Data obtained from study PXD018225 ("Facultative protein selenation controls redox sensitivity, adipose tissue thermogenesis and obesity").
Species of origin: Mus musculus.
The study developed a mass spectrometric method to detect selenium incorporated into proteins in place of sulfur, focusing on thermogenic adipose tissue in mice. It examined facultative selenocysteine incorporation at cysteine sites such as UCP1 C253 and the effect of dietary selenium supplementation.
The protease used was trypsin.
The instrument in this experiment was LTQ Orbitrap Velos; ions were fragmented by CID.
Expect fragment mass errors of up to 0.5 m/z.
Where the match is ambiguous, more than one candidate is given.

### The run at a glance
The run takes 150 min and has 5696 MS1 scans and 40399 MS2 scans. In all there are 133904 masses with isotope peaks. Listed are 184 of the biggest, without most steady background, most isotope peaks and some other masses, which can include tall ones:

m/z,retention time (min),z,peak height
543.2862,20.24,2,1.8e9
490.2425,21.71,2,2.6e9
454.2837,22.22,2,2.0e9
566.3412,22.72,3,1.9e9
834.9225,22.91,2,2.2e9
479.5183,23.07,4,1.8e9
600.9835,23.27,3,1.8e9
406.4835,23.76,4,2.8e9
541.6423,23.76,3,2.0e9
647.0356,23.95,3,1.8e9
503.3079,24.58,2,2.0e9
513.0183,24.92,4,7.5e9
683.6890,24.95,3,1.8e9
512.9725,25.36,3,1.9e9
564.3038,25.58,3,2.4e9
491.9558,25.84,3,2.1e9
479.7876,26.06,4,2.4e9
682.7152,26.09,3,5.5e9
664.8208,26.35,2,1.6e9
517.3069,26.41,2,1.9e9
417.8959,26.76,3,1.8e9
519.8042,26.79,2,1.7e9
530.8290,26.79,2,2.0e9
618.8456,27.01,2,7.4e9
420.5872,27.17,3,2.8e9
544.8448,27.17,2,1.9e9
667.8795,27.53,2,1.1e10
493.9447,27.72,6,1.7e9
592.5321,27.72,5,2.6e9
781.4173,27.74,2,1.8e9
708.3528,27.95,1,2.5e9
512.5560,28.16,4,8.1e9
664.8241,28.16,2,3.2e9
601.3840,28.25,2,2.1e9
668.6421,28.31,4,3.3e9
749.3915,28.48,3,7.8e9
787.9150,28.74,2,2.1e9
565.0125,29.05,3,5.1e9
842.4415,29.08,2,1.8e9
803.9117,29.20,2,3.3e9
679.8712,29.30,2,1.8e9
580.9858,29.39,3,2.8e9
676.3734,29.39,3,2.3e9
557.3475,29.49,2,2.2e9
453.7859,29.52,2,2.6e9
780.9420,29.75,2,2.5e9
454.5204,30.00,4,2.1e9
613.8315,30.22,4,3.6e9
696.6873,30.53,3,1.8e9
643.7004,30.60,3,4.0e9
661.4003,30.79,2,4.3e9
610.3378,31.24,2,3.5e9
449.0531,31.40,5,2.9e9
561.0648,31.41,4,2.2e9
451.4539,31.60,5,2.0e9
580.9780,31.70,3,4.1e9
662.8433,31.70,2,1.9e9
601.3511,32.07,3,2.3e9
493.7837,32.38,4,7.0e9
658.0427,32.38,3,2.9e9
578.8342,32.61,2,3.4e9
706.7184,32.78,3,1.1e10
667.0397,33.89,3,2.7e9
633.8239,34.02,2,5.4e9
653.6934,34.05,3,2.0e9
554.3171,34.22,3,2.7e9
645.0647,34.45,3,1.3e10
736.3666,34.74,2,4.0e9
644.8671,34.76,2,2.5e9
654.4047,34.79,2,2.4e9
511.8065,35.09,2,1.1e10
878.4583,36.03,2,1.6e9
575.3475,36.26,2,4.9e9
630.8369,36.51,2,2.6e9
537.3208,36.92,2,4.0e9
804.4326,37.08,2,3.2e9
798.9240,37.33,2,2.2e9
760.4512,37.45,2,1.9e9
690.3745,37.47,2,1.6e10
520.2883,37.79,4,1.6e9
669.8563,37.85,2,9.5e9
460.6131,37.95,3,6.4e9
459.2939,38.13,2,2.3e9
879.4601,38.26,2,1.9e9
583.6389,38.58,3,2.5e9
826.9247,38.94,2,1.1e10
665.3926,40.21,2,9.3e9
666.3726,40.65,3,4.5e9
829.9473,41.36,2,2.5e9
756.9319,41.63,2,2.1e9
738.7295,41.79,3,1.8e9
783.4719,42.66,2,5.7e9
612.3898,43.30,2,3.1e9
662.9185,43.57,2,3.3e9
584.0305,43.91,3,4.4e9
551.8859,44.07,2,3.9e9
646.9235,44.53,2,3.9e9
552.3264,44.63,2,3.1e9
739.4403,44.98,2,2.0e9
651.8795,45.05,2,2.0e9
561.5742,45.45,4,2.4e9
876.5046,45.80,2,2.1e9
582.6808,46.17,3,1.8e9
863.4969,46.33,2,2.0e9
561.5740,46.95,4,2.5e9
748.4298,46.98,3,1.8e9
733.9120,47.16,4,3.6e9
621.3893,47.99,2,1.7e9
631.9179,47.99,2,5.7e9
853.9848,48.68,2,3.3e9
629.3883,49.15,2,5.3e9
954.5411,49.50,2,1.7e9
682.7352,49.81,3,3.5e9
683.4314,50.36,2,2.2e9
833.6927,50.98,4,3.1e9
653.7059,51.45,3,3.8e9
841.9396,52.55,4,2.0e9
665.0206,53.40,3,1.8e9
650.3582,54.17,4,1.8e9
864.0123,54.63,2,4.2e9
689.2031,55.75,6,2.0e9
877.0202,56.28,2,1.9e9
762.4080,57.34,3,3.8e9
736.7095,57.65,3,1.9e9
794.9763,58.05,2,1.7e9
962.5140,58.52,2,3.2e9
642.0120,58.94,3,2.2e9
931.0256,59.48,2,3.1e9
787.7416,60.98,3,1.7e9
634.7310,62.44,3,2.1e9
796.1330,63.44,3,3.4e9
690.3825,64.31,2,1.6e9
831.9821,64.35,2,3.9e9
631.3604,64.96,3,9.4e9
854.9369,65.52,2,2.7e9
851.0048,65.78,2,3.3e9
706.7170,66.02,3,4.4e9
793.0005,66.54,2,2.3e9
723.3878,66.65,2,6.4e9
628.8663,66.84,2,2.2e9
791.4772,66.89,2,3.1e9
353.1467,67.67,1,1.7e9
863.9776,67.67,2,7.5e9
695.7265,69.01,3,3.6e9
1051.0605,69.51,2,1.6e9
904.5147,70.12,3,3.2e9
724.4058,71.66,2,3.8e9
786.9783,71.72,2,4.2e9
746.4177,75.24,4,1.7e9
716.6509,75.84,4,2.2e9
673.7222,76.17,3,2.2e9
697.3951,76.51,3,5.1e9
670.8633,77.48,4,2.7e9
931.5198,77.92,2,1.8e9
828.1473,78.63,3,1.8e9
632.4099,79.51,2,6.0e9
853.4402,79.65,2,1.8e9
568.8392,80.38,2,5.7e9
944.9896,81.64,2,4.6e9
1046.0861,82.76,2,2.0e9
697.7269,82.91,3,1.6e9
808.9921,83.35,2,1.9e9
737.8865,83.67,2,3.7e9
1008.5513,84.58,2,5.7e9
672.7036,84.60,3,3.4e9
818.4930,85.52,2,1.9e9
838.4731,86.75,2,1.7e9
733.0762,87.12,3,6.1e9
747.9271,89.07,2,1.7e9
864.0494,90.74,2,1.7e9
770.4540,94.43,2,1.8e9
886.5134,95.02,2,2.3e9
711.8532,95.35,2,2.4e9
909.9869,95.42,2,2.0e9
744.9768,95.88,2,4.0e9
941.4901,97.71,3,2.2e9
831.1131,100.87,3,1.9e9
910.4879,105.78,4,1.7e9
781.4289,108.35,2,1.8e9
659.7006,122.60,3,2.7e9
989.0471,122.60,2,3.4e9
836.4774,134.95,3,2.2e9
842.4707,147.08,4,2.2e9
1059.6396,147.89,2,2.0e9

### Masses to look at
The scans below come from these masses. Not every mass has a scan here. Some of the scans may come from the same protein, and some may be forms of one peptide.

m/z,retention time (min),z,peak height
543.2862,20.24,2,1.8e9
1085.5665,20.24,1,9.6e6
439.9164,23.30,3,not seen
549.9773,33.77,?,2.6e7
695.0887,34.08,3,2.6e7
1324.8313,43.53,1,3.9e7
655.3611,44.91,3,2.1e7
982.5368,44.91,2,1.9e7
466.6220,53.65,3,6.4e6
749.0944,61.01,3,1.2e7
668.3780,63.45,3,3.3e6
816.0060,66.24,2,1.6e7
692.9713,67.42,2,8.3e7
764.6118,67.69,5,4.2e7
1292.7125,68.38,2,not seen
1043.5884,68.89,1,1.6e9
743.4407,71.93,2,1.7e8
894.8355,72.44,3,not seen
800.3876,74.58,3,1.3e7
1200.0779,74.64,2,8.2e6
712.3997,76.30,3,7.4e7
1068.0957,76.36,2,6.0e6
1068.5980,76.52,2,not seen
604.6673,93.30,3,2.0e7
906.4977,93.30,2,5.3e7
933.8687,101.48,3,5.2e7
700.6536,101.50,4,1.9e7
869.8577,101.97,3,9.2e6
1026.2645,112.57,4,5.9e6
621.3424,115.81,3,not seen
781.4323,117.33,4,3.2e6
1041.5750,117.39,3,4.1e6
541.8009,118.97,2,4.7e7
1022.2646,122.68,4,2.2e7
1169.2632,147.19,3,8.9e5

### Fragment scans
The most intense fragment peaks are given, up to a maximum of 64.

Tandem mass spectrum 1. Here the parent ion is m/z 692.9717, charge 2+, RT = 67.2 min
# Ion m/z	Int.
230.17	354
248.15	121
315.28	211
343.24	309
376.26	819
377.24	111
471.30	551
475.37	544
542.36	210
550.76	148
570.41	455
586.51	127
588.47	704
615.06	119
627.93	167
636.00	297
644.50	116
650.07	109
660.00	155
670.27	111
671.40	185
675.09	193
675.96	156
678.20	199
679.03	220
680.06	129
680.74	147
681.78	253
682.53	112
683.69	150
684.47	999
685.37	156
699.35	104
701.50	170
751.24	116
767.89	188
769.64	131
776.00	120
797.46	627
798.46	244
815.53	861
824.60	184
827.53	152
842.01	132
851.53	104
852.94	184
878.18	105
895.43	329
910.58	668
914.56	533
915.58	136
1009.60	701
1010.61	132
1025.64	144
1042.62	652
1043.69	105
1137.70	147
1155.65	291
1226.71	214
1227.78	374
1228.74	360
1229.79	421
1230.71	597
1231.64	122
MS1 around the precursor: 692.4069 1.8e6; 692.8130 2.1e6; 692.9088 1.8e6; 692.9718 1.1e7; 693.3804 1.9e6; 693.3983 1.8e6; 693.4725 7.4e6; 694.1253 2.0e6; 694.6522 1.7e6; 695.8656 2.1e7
Fragment ions:
- y1, 376.26
- y2, 475.37
- y3, 588.47
- y4, 701.50
- y5, 815.53
- y6, 914.56
- y7, 1042.62
- b1, 343.24
- b2, 471.30
- b3, 570.41
- b5, 797.46
- b6, 910.58
- b7, 1009.60
- y7-NH3, 1025.64
- a1, 315.28
- a3, 542.36
- y1 isotope, 377.24
- b5 isotope, 798.46
- y6 isotope, 915.58
- b7 isotope, 1010.61
- y7 isotope, 1043.69
Peptide matches: {"(+229.16)-LQVNILVK(+229.16)": "99%"}
Protein: Platelet glycoprotein 4 (Cd36, Q08857)

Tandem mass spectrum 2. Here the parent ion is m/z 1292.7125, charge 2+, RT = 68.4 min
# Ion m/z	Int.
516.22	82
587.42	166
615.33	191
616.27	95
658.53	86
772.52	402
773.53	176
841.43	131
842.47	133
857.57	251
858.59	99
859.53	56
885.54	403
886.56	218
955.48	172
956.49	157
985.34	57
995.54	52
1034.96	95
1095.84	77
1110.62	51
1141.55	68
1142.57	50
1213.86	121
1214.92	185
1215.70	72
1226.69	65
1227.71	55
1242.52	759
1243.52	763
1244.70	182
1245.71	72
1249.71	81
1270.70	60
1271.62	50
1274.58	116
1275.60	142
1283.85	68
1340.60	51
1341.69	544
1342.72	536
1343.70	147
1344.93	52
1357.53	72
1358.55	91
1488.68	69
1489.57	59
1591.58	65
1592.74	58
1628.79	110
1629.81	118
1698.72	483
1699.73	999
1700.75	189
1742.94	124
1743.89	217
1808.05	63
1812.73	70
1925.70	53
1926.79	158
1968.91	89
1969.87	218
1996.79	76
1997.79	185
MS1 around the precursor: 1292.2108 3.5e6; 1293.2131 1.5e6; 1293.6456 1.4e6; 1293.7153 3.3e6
Fragment ions:
- y4, 516.22
- y5, 615.33
- y7, 841.43
- y8, 955.48
- y10, 1141.55
- y11, 1242.52
- y12, 1357.53
- y13, 1488.68
- y15, 1698.72
- b1, 587.42
- b2, 658.53
- b3, 772.52
- b4, 885.54
- b6, 1095.84
- b7, 1226.69
- b8, 1341.69
- b11, 1628.79
- b12, 1742.94
- b14, 1968.91
- y12-NH3, 1340.60
- a4, 857.57
- y5 isotope, 616.27
- b3 isotope, 773.53
- b4 isotope, 886.56
- y10 isotope, 1142.57
- b7 isotope, 1227.71
- b8 isotope, 1342.72
- y13 isotope, 1489.57
- b11 isotope, 1629.81
Peptide matches: {"(+229.16)-K(+229.16)ANIPIMDTGENPEVPFPR isolated at M+1": "98%"}
Protein: V-type proton ATPase 116 kDa subunit a 1 (Atp6v0a1, Q9Z1G4)

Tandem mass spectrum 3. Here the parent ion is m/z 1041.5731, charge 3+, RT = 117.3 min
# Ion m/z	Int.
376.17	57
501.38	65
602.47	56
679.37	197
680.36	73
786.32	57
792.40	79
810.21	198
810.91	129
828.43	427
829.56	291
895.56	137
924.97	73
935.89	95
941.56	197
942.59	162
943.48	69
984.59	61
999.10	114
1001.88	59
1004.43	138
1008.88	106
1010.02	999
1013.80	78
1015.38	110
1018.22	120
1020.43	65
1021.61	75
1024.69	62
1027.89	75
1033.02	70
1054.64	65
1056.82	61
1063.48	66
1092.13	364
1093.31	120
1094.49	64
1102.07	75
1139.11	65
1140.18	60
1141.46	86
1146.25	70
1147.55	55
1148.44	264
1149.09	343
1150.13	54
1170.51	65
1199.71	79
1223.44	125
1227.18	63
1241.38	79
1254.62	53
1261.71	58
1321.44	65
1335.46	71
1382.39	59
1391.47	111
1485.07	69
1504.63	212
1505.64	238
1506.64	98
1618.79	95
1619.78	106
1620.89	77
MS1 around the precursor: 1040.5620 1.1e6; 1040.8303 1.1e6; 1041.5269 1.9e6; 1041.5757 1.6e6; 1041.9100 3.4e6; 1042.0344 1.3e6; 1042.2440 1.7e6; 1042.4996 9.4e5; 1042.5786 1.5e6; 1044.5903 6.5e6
Fragment ions:
- y1, 376.17
- y3, 602.47
- y5, 828.43
- y6, 941.56
- y7, 1054.64
- y12, 1618.79
- y12^2, 810.21
- b4, 679.37
- b11, 1391.47
- b12, 1504.63
- b19^2, 1148.44
- b7-H2O, 1015.38
- b13-H2O^2, 792.40
- b19-H2O^2, 1139.11
- b4 isotope, 680.36
- y5 isotope, 829.56
- b12 isotope, 1505.64
- y12 isotope, 1619.78
Peptide matches: {"(+229.16)-NAYTPQEIMGGIPNSEHLLPELLK(+229.16)": "90%"}
Protein: N-acetylgalactosamine-6-sulfatase (Galns, Q571E4)

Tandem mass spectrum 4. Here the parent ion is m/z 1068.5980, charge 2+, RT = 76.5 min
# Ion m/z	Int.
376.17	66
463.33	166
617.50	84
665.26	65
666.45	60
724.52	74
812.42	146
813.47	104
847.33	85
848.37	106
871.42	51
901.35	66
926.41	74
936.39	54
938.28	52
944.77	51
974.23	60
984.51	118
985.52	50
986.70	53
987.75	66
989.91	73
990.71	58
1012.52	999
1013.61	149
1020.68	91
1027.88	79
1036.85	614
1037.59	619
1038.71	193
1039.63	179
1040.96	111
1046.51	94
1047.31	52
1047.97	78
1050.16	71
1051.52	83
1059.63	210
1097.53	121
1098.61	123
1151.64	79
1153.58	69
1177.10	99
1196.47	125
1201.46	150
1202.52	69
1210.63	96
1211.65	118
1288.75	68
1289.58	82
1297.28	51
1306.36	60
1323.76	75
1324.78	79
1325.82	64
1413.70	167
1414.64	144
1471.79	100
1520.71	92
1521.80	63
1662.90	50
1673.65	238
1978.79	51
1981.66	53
Fragment ions:
- y1, 376.17
- y2, 463.33
- y4, 665.26
- y5, 812.42
- y8, 1151.64
- y9, 1288.75
- b5, 847.33
- b6, 984.51
- b7, 1097.53
- b8, 1210.63
- b9, 1323.76
- y7-H2O, 1020.68
- b6 isotope, 985.52
Peptide matches: {"(+229.16)-MLMNQHILIFSDSK(+229.16) isolated at M+1": "95%"}
Protein: [Pyruvate dehydrogenase (acetyl-transferring)] kinase isozyme 4, mitochondrial (Pdk4, O70571)

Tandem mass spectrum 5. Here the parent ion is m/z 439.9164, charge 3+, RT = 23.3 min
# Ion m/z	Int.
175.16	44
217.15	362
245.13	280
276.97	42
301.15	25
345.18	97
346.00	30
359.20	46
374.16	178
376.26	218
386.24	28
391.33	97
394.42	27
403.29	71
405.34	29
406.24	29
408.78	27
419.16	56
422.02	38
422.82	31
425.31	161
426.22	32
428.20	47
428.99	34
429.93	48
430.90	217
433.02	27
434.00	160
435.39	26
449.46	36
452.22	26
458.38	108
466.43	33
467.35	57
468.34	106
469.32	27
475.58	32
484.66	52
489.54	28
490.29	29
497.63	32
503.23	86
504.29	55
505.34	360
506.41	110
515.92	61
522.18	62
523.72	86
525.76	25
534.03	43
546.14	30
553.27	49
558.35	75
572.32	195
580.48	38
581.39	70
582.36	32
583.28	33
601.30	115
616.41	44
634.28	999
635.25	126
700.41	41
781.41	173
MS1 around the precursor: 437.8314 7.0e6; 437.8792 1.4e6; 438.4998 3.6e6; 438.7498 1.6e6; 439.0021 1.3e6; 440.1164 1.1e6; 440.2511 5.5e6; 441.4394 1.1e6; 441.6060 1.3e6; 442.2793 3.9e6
Fragment ions:
- y1, 175.16
- y3, 403.29
- y5, 601.30
- b8^2, 572.32
- precursor-H2O^3, 434.00
Peptide matches: {"(+229.16)-RPSFPTPMR": "98%"}
Protein: 3'-5' exoribonuclease HELZ2 (Helz2, E9QAM5)

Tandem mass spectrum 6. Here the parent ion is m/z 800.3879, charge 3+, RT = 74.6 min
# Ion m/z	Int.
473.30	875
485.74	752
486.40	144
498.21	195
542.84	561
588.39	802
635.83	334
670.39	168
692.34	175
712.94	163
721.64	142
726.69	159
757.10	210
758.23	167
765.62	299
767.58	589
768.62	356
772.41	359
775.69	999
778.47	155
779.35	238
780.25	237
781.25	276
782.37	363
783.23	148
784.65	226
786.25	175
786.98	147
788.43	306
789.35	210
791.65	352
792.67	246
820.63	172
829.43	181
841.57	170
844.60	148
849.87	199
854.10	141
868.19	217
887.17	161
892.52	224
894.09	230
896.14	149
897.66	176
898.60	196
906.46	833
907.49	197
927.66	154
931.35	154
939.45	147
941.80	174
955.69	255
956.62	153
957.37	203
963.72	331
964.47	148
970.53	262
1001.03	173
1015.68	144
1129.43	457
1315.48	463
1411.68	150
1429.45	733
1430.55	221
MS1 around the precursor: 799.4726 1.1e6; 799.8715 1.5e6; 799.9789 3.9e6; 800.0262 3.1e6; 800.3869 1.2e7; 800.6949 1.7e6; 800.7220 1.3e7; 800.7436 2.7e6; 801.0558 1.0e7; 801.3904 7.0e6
Fragment ions:
- y2, 473.30
- y3, 588.39
- y7, 970.53
- y7^2, 485.74
- y8^2, 542.84
- y9^2, 635.83
- y10^2, 692.34
- b6, 670.39
- b11, 1129.43
- b12, 1315.48
- b13, 1429.45
- b16^2, 849.87
- b17^2, 906.46
- b18^2, 963.72
- b13 isotope, 1430.55
Peptide matches: {"C(+125.05)VGVGESDGSIWNPDGIDPK(+229.16)": "90%"}
Protein: Glutamate dehydrogenase 1, mitochondrial (Glud1, P26443)

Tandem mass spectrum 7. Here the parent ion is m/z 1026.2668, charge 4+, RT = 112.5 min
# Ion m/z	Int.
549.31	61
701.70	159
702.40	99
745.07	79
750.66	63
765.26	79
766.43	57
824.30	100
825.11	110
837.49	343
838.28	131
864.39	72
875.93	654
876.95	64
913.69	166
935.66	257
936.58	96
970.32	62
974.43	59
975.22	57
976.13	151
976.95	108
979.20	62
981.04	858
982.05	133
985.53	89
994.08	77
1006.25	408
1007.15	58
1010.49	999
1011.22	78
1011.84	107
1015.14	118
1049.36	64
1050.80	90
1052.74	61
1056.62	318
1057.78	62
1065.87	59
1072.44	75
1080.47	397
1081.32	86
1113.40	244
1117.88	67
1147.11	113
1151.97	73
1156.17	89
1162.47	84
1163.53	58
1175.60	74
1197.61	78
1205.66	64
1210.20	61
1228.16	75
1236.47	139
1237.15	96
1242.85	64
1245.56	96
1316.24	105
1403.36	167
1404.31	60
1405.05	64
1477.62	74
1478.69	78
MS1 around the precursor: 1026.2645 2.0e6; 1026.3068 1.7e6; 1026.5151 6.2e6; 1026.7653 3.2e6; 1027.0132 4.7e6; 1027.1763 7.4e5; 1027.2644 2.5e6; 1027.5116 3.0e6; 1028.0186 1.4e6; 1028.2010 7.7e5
Fragment ions:
- y6, 765.26
- y7, 864.39
- y10, 1162.47
- y13, 1477.62
- y21^2, 1228.16
- y24^3, 1015.14
- b8, 1175.60
- b10^2, 824.30
- b17^3, 837.49
- b18^3, 875.93
- b19^3, 913.69
- b21^3, 981.04
- b23^3, 1056.62
- b24^3, 1080.47
- b25^3, 1113.40
- b26^3, 1156.17
- y8 or y16^2, 935.66
- y10 isotope, 1163.53
- y13 isotope, 1478.69
Peptide matches: {"(+229.16)-GLATFC(+125.05)LDK(+229.16)DALRDEYDDLSDLNAVQM(+15.99)ESVR": "98%"}
Protein: Membrane-associated progesterone receptor component 2 (Pgrmc2, Q80UU9)

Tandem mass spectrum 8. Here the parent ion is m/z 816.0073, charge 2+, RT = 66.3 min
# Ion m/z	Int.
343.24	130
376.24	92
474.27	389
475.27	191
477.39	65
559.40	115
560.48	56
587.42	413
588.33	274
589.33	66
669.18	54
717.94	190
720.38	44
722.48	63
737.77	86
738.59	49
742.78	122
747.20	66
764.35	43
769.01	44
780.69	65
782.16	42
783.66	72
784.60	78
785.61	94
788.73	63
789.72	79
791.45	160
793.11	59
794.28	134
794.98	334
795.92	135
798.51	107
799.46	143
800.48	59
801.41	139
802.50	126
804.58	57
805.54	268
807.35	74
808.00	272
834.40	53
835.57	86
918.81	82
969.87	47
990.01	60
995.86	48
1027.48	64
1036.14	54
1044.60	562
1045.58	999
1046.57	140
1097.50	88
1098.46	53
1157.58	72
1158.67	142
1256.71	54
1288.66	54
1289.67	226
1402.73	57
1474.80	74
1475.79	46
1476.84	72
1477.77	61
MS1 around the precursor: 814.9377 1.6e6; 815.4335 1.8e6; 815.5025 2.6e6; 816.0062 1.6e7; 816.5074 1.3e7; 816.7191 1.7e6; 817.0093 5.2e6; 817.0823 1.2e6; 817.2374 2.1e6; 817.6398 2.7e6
Fragment ions:
- y1, 376.24
- y2, 477.39
- y5, 720.38
- y6, 834.40
- y8, 1044.60
- y9, 1157.58
- y10, 1288.66
- b1, 343.24
- b2, 474.27
- b3, 587.42
- a3, 559.40
Peptide matches: {"(+229.16)-IMIPINGSVTK(+229.16)": "99%"}
Protein: 3'-5' exoribonuclease HELZ2 (Helz2, E9QAM5)

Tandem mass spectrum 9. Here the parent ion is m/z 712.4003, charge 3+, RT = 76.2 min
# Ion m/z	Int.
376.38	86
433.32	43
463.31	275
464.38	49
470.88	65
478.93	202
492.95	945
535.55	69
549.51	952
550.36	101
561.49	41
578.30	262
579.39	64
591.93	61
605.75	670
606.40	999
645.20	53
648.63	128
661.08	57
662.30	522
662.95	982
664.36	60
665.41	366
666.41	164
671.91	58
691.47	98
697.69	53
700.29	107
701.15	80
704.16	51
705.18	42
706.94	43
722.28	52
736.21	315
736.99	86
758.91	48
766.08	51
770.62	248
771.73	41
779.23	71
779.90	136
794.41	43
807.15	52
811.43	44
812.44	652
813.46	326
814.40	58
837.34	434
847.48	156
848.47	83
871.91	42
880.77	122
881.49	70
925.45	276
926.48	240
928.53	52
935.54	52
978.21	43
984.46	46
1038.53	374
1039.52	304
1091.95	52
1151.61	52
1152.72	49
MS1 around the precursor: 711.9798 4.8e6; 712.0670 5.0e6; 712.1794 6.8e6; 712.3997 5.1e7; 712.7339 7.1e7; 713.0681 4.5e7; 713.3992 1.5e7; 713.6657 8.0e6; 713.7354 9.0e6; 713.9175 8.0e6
Fragment ions:
- y1, 376.38
- y2, 463.31
- y3, 578.30
- y4, 665.41
- y5, 812.44
- y6, 925.45
- y7, 1038.53
- y8, 1151.61
- y11^2, 766.08
- b5, 847.48
- b6, 984.46
- b6^2, 492.95
- b7^2, 549.51
- b8^2, 605.75
- b9^2, 662.30
- b10^2, 736.21
- b11^2, 779.90
- b12^2, 837.34
- b13^2, 880.77
- y5-H2O, 794.41
- b11-H2O^2, 770.62
- a4, 691.47
- y2 isotope, 464.38
- y3 isotope, 579.39
- y4 isotope, 666.41
- y5 isotope, 813.46
- b5 isotope, 848.47
- y7 isotope, 1039.52
Peptide matches: {"(+229.16)-MLMNQHILIFSDSK(+229.16)": "99%"}
Protein: [Pyruvate dehydrogenase (acetyl-transferring)] kinase isozyme 4, mitochondrial (Pdk4, O70571)

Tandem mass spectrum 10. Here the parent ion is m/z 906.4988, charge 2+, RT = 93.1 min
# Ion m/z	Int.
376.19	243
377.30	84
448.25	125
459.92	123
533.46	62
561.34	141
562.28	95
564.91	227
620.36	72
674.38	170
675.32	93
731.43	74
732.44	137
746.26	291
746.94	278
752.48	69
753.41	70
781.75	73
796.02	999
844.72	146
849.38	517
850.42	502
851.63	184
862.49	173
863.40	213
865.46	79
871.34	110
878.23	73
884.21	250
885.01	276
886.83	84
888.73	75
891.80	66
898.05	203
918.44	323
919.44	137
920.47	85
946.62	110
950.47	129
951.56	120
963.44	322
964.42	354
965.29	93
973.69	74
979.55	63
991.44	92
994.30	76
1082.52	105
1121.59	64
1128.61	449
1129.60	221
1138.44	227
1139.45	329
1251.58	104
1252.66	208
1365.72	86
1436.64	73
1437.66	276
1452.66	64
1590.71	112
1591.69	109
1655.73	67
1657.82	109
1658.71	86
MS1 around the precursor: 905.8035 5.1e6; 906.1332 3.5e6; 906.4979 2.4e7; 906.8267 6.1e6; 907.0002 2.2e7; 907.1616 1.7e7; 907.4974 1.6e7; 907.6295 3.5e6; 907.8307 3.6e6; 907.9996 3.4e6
Fragment ions:
- y1, 376.19
- y5, 752.48
- y6, 849.38
- y7, 950.47
- y9, 1138.44
- y10, 1251.58
- b2, 448.25
- b3, 561.34
- b4, 674.38
- b5, 731.43
- b6, 862.49
- b7, 963.44
- b12, 1436.64
- y9-NH3, 1121.59
- a3, 533.46
- y1 isotope, 377.30
- b4 isotope, 675.32
Peptide matches: {"(+229.16)-MSILGMTPGFGDK(+229.16)": "99%"}
Protein: Glutamate dehydrogenase 1, mitochondrial (Glud1, P26443)

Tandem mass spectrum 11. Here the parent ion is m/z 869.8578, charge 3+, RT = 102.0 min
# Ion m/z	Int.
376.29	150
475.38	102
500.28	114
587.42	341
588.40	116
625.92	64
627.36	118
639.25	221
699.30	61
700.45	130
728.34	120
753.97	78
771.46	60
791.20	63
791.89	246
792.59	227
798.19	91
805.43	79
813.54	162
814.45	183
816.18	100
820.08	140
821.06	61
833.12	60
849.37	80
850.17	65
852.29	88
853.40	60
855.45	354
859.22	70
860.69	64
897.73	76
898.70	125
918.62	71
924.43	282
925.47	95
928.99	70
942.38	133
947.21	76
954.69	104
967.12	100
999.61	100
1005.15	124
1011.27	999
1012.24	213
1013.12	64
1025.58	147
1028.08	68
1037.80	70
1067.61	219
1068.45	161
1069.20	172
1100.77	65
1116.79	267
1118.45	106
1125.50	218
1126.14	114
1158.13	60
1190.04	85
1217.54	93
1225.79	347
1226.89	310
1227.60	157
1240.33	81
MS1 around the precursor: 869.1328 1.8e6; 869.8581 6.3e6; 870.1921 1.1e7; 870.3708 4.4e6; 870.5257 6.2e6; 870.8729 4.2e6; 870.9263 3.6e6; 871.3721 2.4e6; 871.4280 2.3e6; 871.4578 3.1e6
Fragment ions:
- y1, 376.29
- y2, 475.38
- y7, 999.61
- y8, 1100.77
- y12^2, 791.89
- y15^2, 954.69
- y16^2, 1011.27
- y18^2, 1125.50
- b3, 587.42
- b4, 700.45
- b5, 813.54
- b7, 1025.58
- b18^2, 1116.79
Peptide matches: {"(+229.16)-EIDILPDRLVNTPSVQLVK(+229.16)": "99%"}
Protein: [Pyruvate dehydrogenase (acetyl-transferring)] kinase isozyme 4, mitochondrial (Pdk4, O70571)

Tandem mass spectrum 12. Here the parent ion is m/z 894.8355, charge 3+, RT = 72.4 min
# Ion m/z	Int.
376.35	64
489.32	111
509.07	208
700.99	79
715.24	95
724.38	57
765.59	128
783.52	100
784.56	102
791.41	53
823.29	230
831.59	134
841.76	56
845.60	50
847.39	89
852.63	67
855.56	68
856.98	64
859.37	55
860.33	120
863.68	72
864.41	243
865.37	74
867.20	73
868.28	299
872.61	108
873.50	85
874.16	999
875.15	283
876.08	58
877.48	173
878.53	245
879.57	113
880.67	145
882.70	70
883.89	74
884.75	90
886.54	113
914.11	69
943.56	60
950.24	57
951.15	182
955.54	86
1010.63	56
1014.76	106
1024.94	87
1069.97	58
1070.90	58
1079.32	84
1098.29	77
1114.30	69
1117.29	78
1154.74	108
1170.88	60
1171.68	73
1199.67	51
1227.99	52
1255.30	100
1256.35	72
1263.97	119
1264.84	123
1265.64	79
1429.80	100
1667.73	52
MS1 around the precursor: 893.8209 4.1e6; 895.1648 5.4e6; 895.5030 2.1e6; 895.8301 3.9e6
Fragment ions:
- y11^2, 765.59
- y13^2, 864.41
- y15^2, 950.24
- y19^2, 1114.30
- y20^2, 1170.88
- b6, 784.56
- b8, 955.54
- y10-NH3, 1429.80
- y13-H2O^2, 855.56
Peptide matches: {"(+229.16)-IIAEGANGPTT(-18.01)PEADK(+229.16)IFLER": "10%", "(+229.16)-IIAEGANGPTTPEADK(+229.16)IFLE(-18.01)R": "10%", "(+229.16)-IIAEGANGPTTPEAD(-18.01)K(+229.16)IFLER": "5%", "another sequence or form": "75%"}
The fragments leave the site open.
Protein: Glutamate dehydrogenase 1, mitochondrial (Glud1, P26443), if the peptide is right

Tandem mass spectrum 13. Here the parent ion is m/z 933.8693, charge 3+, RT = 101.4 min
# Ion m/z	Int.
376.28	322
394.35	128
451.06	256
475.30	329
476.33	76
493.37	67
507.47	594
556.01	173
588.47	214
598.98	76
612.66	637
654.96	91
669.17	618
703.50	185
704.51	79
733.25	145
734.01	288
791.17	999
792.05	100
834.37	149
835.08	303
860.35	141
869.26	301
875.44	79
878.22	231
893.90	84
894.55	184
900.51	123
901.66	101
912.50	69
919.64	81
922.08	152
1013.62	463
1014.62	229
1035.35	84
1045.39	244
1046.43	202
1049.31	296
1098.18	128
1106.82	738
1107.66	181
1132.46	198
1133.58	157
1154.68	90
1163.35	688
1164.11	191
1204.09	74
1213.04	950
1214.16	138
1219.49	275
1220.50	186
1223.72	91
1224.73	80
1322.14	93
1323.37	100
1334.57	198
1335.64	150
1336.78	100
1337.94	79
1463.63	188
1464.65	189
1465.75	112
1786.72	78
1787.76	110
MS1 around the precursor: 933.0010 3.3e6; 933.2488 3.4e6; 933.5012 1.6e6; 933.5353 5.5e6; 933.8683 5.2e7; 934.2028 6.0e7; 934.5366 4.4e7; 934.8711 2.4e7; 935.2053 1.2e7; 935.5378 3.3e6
Fragment ions:
- y1, 376.28
- y2, 475.30
- y3, 588.47
- y4, 703.50
- y6, 1045.39
- y7, 1132.46
- y8, 1219.49
- y9, 1334.57
- y10, 1463.63
- y13, 1786.72
- y13^2, 893.90
- b3^2, 394.35
- b4, 900.51
- b4^2, 451.06
- b5, 1013.62
- b5^2, 507.47
- b6^2, 556.01
- b7, 1223.72
- b7^2, 612.66
- b8^2, 669.17
- b9^2, 733.25
- b10^2, 791.17
- b11^2, 834.37
- b12^2, 878.22
- b14^2, 1049.31
- b15^2, 1106.82
- b16^2, 1163.35
- b17^2, 1213.04
- y2 isotope, 476.33
- y4 isotope, 704.51
- b5 isotope, 1014.62
- y6 isotope, 1046.43
- y7 isotope, 1133.58
- y8 isotope, 1220.50
- b7 isotope, 1224.73
- y9 isotope, 1335.64
- y10 isotope, 1464.65
Peptide matches: {"(+229.16)-AK(+229.16)EILPLIEDSSNC(+125.05)DIVK(+229.16)": "99%"}
Protein: Palmitoyltransferase ZDHHC13 (Zdhhc13, Q9CWU2)

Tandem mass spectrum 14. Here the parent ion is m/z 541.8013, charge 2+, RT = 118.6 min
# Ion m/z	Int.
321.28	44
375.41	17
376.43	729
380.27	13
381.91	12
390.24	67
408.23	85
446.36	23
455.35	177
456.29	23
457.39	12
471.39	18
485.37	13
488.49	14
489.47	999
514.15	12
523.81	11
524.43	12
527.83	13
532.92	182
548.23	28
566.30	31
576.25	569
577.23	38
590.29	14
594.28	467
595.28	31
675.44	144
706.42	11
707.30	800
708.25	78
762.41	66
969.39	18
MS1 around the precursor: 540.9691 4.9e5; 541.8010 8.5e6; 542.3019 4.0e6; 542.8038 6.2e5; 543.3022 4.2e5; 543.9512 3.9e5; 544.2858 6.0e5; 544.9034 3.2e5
Fragment ions: no assignments
Peptide matches: unidentified

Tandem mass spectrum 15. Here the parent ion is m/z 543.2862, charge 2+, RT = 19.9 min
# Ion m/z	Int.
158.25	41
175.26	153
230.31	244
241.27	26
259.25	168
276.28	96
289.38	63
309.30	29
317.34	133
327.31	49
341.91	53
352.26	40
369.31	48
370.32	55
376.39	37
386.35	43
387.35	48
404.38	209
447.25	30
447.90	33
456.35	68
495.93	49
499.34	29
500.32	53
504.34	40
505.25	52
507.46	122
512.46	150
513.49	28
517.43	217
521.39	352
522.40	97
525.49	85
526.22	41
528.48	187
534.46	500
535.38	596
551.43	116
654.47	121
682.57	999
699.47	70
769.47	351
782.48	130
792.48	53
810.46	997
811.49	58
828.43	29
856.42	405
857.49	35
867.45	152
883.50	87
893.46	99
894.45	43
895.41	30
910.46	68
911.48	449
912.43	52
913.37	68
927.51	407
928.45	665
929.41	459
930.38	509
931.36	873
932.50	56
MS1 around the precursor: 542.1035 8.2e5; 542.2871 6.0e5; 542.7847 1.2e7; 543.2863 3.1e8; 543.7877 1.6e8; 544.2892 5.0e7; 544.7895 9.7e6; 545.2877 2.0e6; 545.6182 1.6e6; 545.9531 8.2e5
Fragment ions:
- y1, 175.26
- y2, 276.28
- y4, 551.43
- y6, 769.47
- b1, 317.34
- b3, 535.38
- b5, 810.46
- b6, 911.48
- y1-NH3, 158.25
- y2-NH3, 259.25
- b3-H2O, 517.43
- b5-H2O, 792.48
- a1, 289.38
- a2, 376.39
- a3, 507.46
- a4, 654.47
- y3 or b2, 404.38
- y5 or b4, 682.57
- precursor-H2O^2, 534.46
- b5 isotope, 811.49
- b6 isotope, 912.43
Peptide matches: {"(+229.16)-SSMFQTR": "99%"}
Protein: Platelet glycoprotein 4 (Cd36, Q08857)

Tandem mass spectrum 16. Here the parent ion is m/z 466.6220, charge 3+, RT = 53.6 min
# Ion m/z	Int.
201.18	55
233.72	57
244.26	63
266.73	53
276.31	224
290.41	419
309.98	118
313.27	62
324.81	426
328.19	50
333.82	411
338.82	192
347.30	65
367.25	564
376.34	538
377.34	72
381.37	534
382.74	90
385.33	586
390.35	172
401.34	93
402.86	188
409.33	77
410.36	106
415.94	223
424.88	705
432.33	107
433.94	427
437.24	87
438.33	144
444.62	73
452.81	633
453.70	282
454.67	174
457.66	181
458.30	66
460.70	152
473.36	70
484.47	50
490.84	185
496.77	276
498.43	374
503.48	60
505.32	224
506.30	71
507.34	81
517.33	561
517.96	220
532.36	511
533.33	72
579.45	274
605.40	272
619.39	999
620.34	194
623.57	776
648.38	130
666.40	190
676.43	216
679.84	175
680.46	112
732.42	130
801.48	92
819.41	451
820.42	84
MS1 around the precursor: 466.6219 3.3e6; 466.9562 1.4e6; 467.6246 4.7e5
Fragment ions:
- y3, 385.33
- y4, 532.36
- y4^2, 266.73
- y5, 619.39
- y6, 732.42
- y7, 819.41
- y7^2, 410.36
- b2^2, 233.72
- b3, 579.45
- b3^2, 290.41
- b4, 666.40
- b4^2, 333.82
- b5^2, 390.35
- b6^2, 433.94
- y7-H2O, 801.48
- b4-H2O, 648.38
- b7-H2O^2, 498.43
- a2, 438.33
- b7^2 or y9-H2O^2, 507.34
- precursor-H2O^3, 460.70
- y4 isotope, 533.33
- y5 isotope, 620.34
- y7 isotope, 820.42
Peptide matches: {"(+229.16)-HVLSLSFPIR": "99%"}
Protein: Glutamate dehydrogenase 1, mitochondrial (Glud1, P26443)

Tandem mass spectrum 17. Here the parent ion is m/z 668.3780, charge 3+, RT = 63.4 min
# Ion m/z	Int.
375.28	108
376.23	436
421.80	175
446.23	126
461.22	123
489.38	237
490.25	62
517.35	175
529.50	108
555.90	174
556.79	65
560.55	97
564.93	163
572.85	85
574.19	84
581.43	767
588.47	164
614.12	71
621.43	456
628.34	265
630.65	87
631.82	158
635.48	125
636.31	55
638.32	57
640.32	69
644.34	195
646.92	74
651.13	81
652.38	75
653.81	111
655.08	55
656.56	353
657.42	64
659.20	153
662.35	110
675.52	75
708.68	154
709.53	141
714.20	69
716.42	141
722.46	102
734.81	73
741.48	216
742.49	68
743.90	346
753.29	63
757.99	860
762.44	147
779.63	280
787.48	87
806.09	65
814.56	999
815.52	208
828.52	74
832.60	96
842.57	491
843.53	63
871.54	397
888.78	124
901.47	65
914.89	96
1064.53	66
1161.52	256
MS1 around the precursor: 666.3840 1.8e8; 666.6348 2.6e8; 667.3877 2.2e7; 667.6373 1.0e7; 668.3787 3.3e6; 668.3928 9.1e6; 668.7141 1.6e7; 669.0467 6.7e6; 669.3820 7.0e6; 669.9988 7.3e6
Fragment ions:
- y3, 375.28
- y4, 446.23
- y5, 517.35
- y6, 588.47
- y7, 716.42
- y8, 787.48
- y9, 901.47
- y10, 1064.53
- y11, 1161.52
- y11^2, 581.43
- y12^2, 631.82
- b4, 628.34
- b5, 741.48
- b6, 842.57
- b10^2, 644.34
- b11^2, 708.68
- b12^2, 743.90
- b13^2, 779.63
- b15^2, 871.54
- b16^2, 914.89
- b10-H2O^2, 635.48
- b14-H2O^2, 806.09
- a6 or b14^2, 814.56
- precursor-H2O^3, 662.35
- b5 isotope, 742.49
- b6 isotope, 843.53
Peptide matches: {"(+229.16)-DIAVLTPYNAQAAAISR": "99%"}
Protein: 3'-5' exoribonuclease HELZ2 (Helz2, E9QAM5)

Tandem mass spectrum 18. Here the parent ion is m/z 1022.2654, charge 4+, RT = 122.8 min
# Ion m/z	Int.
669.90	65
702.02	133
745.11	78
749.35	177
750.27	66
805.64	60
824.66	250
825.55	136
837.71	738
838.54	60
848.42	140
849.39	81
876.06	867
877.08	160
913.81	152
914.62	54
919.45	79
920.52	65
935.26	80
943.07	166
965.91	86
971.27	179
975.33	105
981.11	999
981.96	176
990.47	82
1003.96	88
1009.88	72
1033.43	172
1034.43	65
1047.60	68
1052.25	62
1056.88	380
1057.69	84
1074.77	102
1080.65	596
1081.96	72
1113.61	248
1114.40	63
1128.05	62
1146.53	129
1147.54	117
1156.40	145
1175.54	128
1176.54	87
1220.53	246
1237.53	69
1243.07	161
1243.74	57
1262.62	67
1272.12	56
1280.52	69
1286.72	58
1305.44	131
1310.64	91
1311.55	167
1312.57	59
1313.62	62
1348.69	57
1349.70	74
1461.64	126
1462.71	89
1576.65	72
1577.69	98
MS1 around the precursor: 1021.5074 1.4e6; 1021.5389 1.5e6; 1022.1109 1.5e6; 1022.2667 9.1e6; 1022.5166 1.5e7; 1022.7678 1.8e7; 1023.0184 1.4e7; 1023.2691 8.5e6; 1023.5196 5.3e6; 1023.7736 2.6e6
Relative to scan 7, this peptide measures about 16.01 Da lighter. Recurring here: that scan's b8, b10^2, b17^3, b18^3, b21^3, b23^3 and b24^3. Moved by the same mass, divided by the ion's charge: that scan's y6 to 749.35, y7 to 848.42, y10 to 1146.53, y13 to 1461.64, y21^2 to 1220.53.
Fragment ions:
- y6, 749.35
- y7, 848.42
- y9, 1033.43
- y10, 1146.53
- y12, 1348.69
- y13, 1461.64
- y14, 1576.65
- y19^2, 1128.05
- y21^2, 1220.53
- y23^3, 971.27
- b8, 1175.54
- b10^2, 824.66
- b14^2, 1052.25
- b17^3, 837.71
- b18^2, 1313.62
- b18^3, 876.06
- b21^3, 981.11
- b23^3, 1056.88
- b24^3, 1080.65
- y6 isotope, 750.27
- y7 isotope, 849.39
- y9 isotope, 1034.43
- y10 isotope, 1147.54
- b8 isotope, 1176.54
- y13 isotope, 1462.71
Peptide matches: {"(+229.16)-GLATFC(+125.05)LDK(+229.16)DALRDEYDDLSDLNAVQMESVR": "99%"}
Protein: Membrane-associated progesterone receptor component 2 (Pgrmc2, Q80UU9)

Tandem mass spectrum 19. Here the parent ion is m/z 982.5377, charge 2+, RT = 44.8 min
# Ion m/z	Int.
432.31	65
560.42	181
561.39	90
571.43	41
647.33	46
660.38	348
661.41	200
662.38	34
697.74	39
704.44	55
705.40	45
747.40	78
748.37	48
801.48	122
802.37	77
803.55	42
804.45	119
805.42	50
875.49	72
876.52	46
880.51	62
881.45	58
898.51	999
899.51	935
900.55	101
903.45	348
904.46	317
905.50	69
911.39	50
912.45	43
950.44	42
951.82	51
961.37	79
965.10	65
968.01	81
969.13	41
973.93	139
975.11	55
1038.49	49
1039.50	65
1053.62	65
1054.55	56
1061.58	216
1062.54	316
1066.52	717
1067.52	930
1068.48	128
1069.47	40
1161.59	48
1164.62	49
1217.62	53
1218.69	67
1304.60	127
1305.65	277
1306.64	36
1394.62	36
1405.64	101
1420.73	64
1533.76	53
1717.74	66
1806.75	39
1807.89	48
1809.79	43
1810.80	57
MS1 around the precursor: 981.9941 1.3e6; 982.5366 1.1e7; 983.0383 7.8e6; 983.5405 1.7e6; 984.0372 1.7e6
Fragment ions:
- y3, 560.42
- y4, 647.33
- y5, 704.44
- y6, 801.48
- y7, 898.51
- y8, 1061.58
- y10, 1217.62
- y11, 1304.60
- b2, 432.31
- b4, 660.38
- b5, 747.40
- b6, 804.45
- b7, 903.45
- b8, 1066.52
- y7-H2O, 880.51
- a7, 875.49
- a8, 1038.49
- y3 isotope, 561.39
- b5 isotope, 748.37
- y6 isotope, 802.37
- b6 isotope, 805.42
Peptide matches: {"(+229.16)-AMLDSGVYPPGSPSK(+229.16)": "99%"}
Protein: SNARE-associated protein Snapin (Snapin, Q9Z266)

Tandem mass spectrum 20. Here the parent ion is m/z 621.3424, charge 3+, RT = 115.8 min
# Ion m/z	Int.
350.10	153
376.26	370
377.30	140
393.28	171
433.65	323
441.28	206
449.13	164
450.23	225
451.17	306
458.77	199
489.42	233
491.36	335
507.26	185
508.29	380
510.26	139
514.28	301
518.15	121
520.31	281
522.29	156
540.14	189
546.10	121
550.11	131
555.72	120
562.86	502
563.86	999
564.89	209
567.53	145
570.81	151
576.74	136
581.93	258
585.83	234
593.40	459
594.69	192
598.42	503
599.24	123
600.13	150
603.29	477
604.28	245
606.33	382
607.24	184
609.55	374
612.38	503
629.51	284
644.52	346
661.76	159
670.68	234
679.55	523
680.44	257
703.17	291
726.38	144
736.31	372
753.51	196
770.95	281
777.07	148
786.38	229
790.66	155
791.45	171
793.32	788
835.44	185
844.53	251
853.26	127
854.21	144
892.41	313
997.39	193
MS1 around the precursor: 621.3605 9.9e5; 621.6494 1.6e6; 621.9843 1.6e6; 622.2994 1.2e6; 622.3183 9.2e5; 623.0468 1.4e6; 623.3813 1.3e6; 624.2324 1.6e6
Fragment ions:
- y3, 393.28
- y4, 522.29
- y6, 736.31
- y7, 835.44
- y10^2, 603.29
- b4, 786.38
- b6^2, 514.28
- b7^2, 563.86
- b11^2, 770.95
- b12^2, 844.53
Peptide matches: {"(+229.16)-VC(+125.05)TQLQVLTEAFR": "90%"}
Protein: Peflin (Pef1, Q8BFY6)

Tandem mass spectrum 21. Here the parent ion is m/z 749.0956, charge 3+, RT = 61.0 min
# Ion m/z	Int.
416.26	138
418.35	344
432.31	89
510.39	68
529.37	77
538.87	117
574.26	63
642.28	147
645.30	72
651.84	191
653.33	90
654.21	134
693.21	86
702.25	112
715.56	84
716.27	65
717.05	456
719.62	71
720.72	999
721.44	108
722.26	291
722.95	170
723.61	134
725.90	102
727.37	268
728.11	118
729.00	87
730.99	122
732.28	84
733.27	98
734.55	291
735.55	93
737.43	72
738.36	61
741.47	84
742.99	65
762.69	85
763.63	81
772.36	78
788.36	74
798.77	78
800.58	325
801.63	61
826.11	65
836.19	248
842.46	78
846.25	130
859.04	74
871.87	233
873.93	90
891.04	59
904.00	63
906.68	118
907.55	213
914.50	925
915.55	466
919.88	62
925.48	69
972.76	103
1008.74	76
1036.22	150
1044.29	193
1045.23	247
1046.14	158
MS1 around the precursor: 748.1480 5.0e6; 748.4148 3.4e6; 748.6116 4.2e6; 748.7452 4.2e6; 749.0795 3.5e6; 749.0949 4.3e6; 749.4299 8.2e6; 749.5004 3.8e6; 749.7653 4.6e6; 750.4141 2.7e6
Fragment ions:
- y4, 418.35
- y7^2, 538.87
- y9^2, 651.84
- y13^2, 859.04
- b2, 416.26
- b3, 529.37
- b4, 642.28
- b5, 741.47
- b6, 842.46
- b12^2, 914.50
- b15^2, 1036.22
- b7-H2O, 925.48
- y10^2 or y6-NH3, 702.25
Peptide matches: {"(+229.16)-ADLIVTTPEK(+229.16)WDGVSR": "99%"}
Protein: Activating signal cointegrator 1 complex subunit 3 (Ascc3, E9PZJ8)

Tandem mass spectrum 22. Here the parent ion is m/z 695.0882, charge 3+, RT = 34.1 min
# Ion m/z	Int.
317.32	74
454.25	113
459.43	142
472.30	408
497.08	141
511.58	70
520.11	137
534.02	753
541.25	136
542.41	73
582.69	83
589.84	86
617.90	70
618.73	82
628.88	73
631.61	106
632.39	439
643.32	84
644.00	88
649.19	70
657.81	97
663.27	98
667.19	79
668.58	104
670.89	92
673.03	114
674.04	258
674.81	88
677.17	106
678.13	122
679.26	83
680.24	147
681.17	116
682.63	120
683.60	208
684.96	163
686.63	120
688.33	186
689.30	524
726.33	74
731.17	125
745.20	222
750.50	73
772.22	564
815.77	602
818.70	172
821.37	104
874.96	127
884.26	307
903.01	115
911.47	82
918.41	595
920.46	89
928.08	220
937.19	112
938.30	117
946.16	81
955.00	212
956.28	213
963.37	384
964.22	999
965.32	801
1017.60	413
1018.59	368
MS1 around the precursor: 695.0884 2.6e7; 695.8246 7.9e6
Fragment ions:
- y7, 821.37
- y8, 920.46
- y9, 1017.60
- y12^2, 772.22
- y13^2, 815.77
- y14^2, 884.26
- b1, 317.32
- b2, 454.25
- b3, 541.25
- b6^2, 534.02
- b7^2, 582.69
- b10^2, 745.20
- b11^2, 818.70
- b13^2, 911.47
- b14^2, 955.00
- y10^2 or b9^2, 688.33
- precursor-H2O^3, 689.30
Peptide matches: {"(+229.16)-SHSPAK(+229.16)PVLIFVSSR": "99%"}
Protein: Activating signal cointegrator 1 complex subunit 3 (Ascc3, E9PZJ8)

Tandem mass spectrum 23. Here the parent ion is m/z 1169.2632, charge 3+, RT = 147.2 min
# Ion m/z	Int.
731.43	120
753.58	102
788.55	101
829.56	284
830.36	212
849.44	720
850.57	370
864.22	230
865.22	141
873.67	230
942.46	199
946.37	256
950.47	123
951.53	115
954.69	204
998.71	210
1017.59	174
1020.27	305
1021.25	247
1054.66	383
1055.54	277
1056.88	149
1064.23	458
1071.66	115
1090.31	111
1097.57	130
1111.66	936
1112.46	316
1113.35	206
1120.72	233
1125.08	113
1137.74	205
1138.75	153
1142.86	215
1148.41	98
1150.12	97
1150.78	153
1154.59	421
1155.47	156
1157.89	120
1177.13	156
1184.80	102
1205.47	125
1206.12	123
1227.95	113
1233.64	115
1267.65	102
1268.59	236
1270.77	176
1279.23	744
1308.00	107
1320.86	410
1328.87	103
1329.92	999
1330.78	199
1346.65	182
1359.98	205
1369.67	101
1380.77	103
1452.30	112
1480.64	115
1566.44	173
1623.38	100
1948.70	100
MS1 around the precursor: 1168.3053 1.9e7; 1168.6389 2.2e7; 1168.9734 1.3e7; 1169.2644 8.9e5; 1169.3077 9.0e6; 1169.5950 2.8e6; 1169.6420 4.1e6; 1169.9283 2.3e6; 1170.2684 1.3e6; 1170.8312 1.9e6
Fragment ions:
- y6, 849.44
- y7, 950.47
- y8, 1097.57
- y9, 1154.59
- y10, 1267.65
- y11, 1380.77
- b13^2, 829.56
- b15^2, 954.69
- b16^2, 1020.27
- b20^2, 1205.47
- b17-H2O^2, 1054.66
- y6 isotope, 850.57
- y9 isotope, 1155.47
Peptide matches: {"(+229.16)-GVFHGIENFINEASYMSILGM(+15.99)TPGFGDK(+229.16)": "90%"}
Protein: Glutamate dehydrogenase 1, mitochondrial (Glud1, P26443)

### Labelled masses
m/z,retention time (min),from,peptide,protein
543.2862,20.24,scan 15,(+229.16)-SSMFQTR,Cd36
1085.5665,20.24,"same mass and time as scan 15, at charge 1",(+229.16)-SSMFQTR,Cd36
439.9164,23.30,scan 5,(+229.16)-RPSFPTPMR,Helz2
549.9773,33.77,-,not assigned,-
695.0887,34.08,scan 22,(+229.16)-SHSPAK(+229.16)PVLIFVSSR,Ascc3
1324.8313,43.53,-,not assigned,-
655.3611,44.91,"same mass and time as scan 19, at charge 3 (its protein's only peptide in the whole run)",(+229.16)-AMLDSGVYPPGSPSK(+229.16),Snapin (rests on one peptide)
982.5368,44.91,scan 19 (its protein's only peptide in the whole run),(+229.16)-AMLDSGVYPPGSPSK(+229.16),Snapin (rests on one peptide)
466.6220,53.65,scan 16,(+229.16)-HVLSLSFPIR,Glud1
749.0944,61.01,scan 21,(+229.16)-ADLIVTTPEK(+229.16)WDGVSR,Ascc3
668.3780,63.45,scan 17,(+229.16)-DIAVLTPYNAQAAAISR,Helz2
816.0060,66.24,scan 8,(+229.16)-IMIPINGSVTK(+229.16),Helz2
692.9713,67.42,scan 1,(+229.16)-LQVNILVK(+229.16),Cd36
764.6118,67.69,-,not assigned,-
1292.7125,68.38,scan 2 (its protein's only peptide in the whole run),(+229.16)-K(+229.16)ANIPIMDTGENPEVPFPR isolated at M+1,Atp6v0a1 (rests on one peptide)
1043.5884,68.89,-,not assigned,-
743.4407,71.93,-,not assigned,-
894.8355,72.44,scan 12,(+229.16)-IIAEGANGPTT(-18.01)PEADK(+229.16)IFLER (only a guess),"Glud1, if the peptide is right"
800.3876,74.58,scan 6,C(+125.05)VGVGESDGSIWNPDGIDPK(+229.16),Glud1
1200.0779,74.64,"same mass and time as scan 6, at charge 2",C(+125.05)VGVGESDGSIWNPDGIDPK(+229.16),Glud1
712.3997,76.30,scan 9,(+229.16)-MLMNQHILIFSDSK(+229.16),Pdk4
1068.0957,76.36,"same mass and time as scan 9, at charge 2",(+229.16)-MLMNQHILIFSDSK(+229.16),Pdk4
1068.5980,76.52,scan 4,(+229.16)-MLMNQHILIFSDSK(+229.16) isolated at M+1,Pdk4
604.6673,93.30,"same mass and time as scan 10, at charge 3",(+229.16)-MSILGMTPGFGDK(+229.16),Glud1
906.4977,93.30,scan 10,(+229.16)-MSILGMTPGFGDK(+229.16),Glud1
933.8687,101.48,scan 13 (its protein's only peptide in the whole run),(+229.16)-AK(+229.16)EILPLIEDSSNC(+125.05)DIVK(+229.16),Zdhhc13 (rests on one peptide)
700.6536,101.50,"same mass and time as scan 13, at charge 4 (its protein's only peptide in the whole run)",(+229.16)-AK(+229.16)EILPLIEDSSNC(+125.05)DIVK(+229.16),Zdhhc13 (rests on one peptide)
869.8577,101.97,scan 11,(+229.16)-EIDILPDRLVNTPSVQLVK(+229.16),Pdk4
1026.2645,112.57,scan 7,(+229.16)-GLATFC(+125.05)LDK(+229.16)DALRDEYDDLSDLNAVQM(+15.99)ESVR,Pgrmc2
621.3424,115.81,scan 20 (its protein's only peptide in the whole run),(+229.16)-VC(+125.05)TQLQVLTEAFR,Pef1 (rests on one peptide)
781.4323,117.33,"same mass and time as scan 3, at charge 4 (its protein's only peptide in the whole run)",(+229.16)-NAYTPQEIMGGIPNSEHLLPELLK(+229.16),Galns (rests on one peptide)
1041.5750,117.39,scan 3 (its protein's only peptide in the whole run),(+229.16)-NAYTPQEIMGGIPNSEHLLPELLK(+229.16),Galns (rests on one peptide)
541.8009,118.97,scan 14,not assigned,-
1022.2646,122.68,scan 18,(+229.16)-GLATFC(+125.05)LDK(+229.16)DALRDEYDDLSDLNAVQMESVR,Pgrmc2
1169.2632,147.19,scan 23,(+229.16)-GVFHGIENFINEASYMSILGM(+15.99)TPGFGDK(+229.16),Glud1

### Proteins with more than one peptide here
- Scans 1 and 15: 2 peptides of Platelet glycoprotein 4 (Cd36, Q08857). These scans cover residues 167-173 and 387-394 of its 472 residues.
- Scans 4, 9 and 11: 2 peptides of [Pyruvate dehydrogenase (acetyl-transferring)] kinase isozyme 4, mitochondrial (Pdk4, O70571). These scans cover residues 71-89 and 171-184 of its 412 residues.
- Scans 5, 8 and 17: 3 peptides of 3'-5' exoribonuclease HELZ2 (Helz2, E9QAM5). These scans cover residues 79-87, 1448-1458 and 2815-2831 of its 2947 residues.
- Scans 6, 10, 16 and 23: 4 peptides of Glutamate dehydrogenase 1, mitochondrial (Glud1, P26443). These scans cover residues 114-123, 275-302 and 327-346 of its 558 residues. Scan 12 may belong here too.
- Scans 21 and 22: 2 peptides of Activating signal cointegrator 1 complex subunit 3 (Ascc3, E9PZJ8). These scans cover residues 1422-1437 and 1552-1566 of its 2198 residues.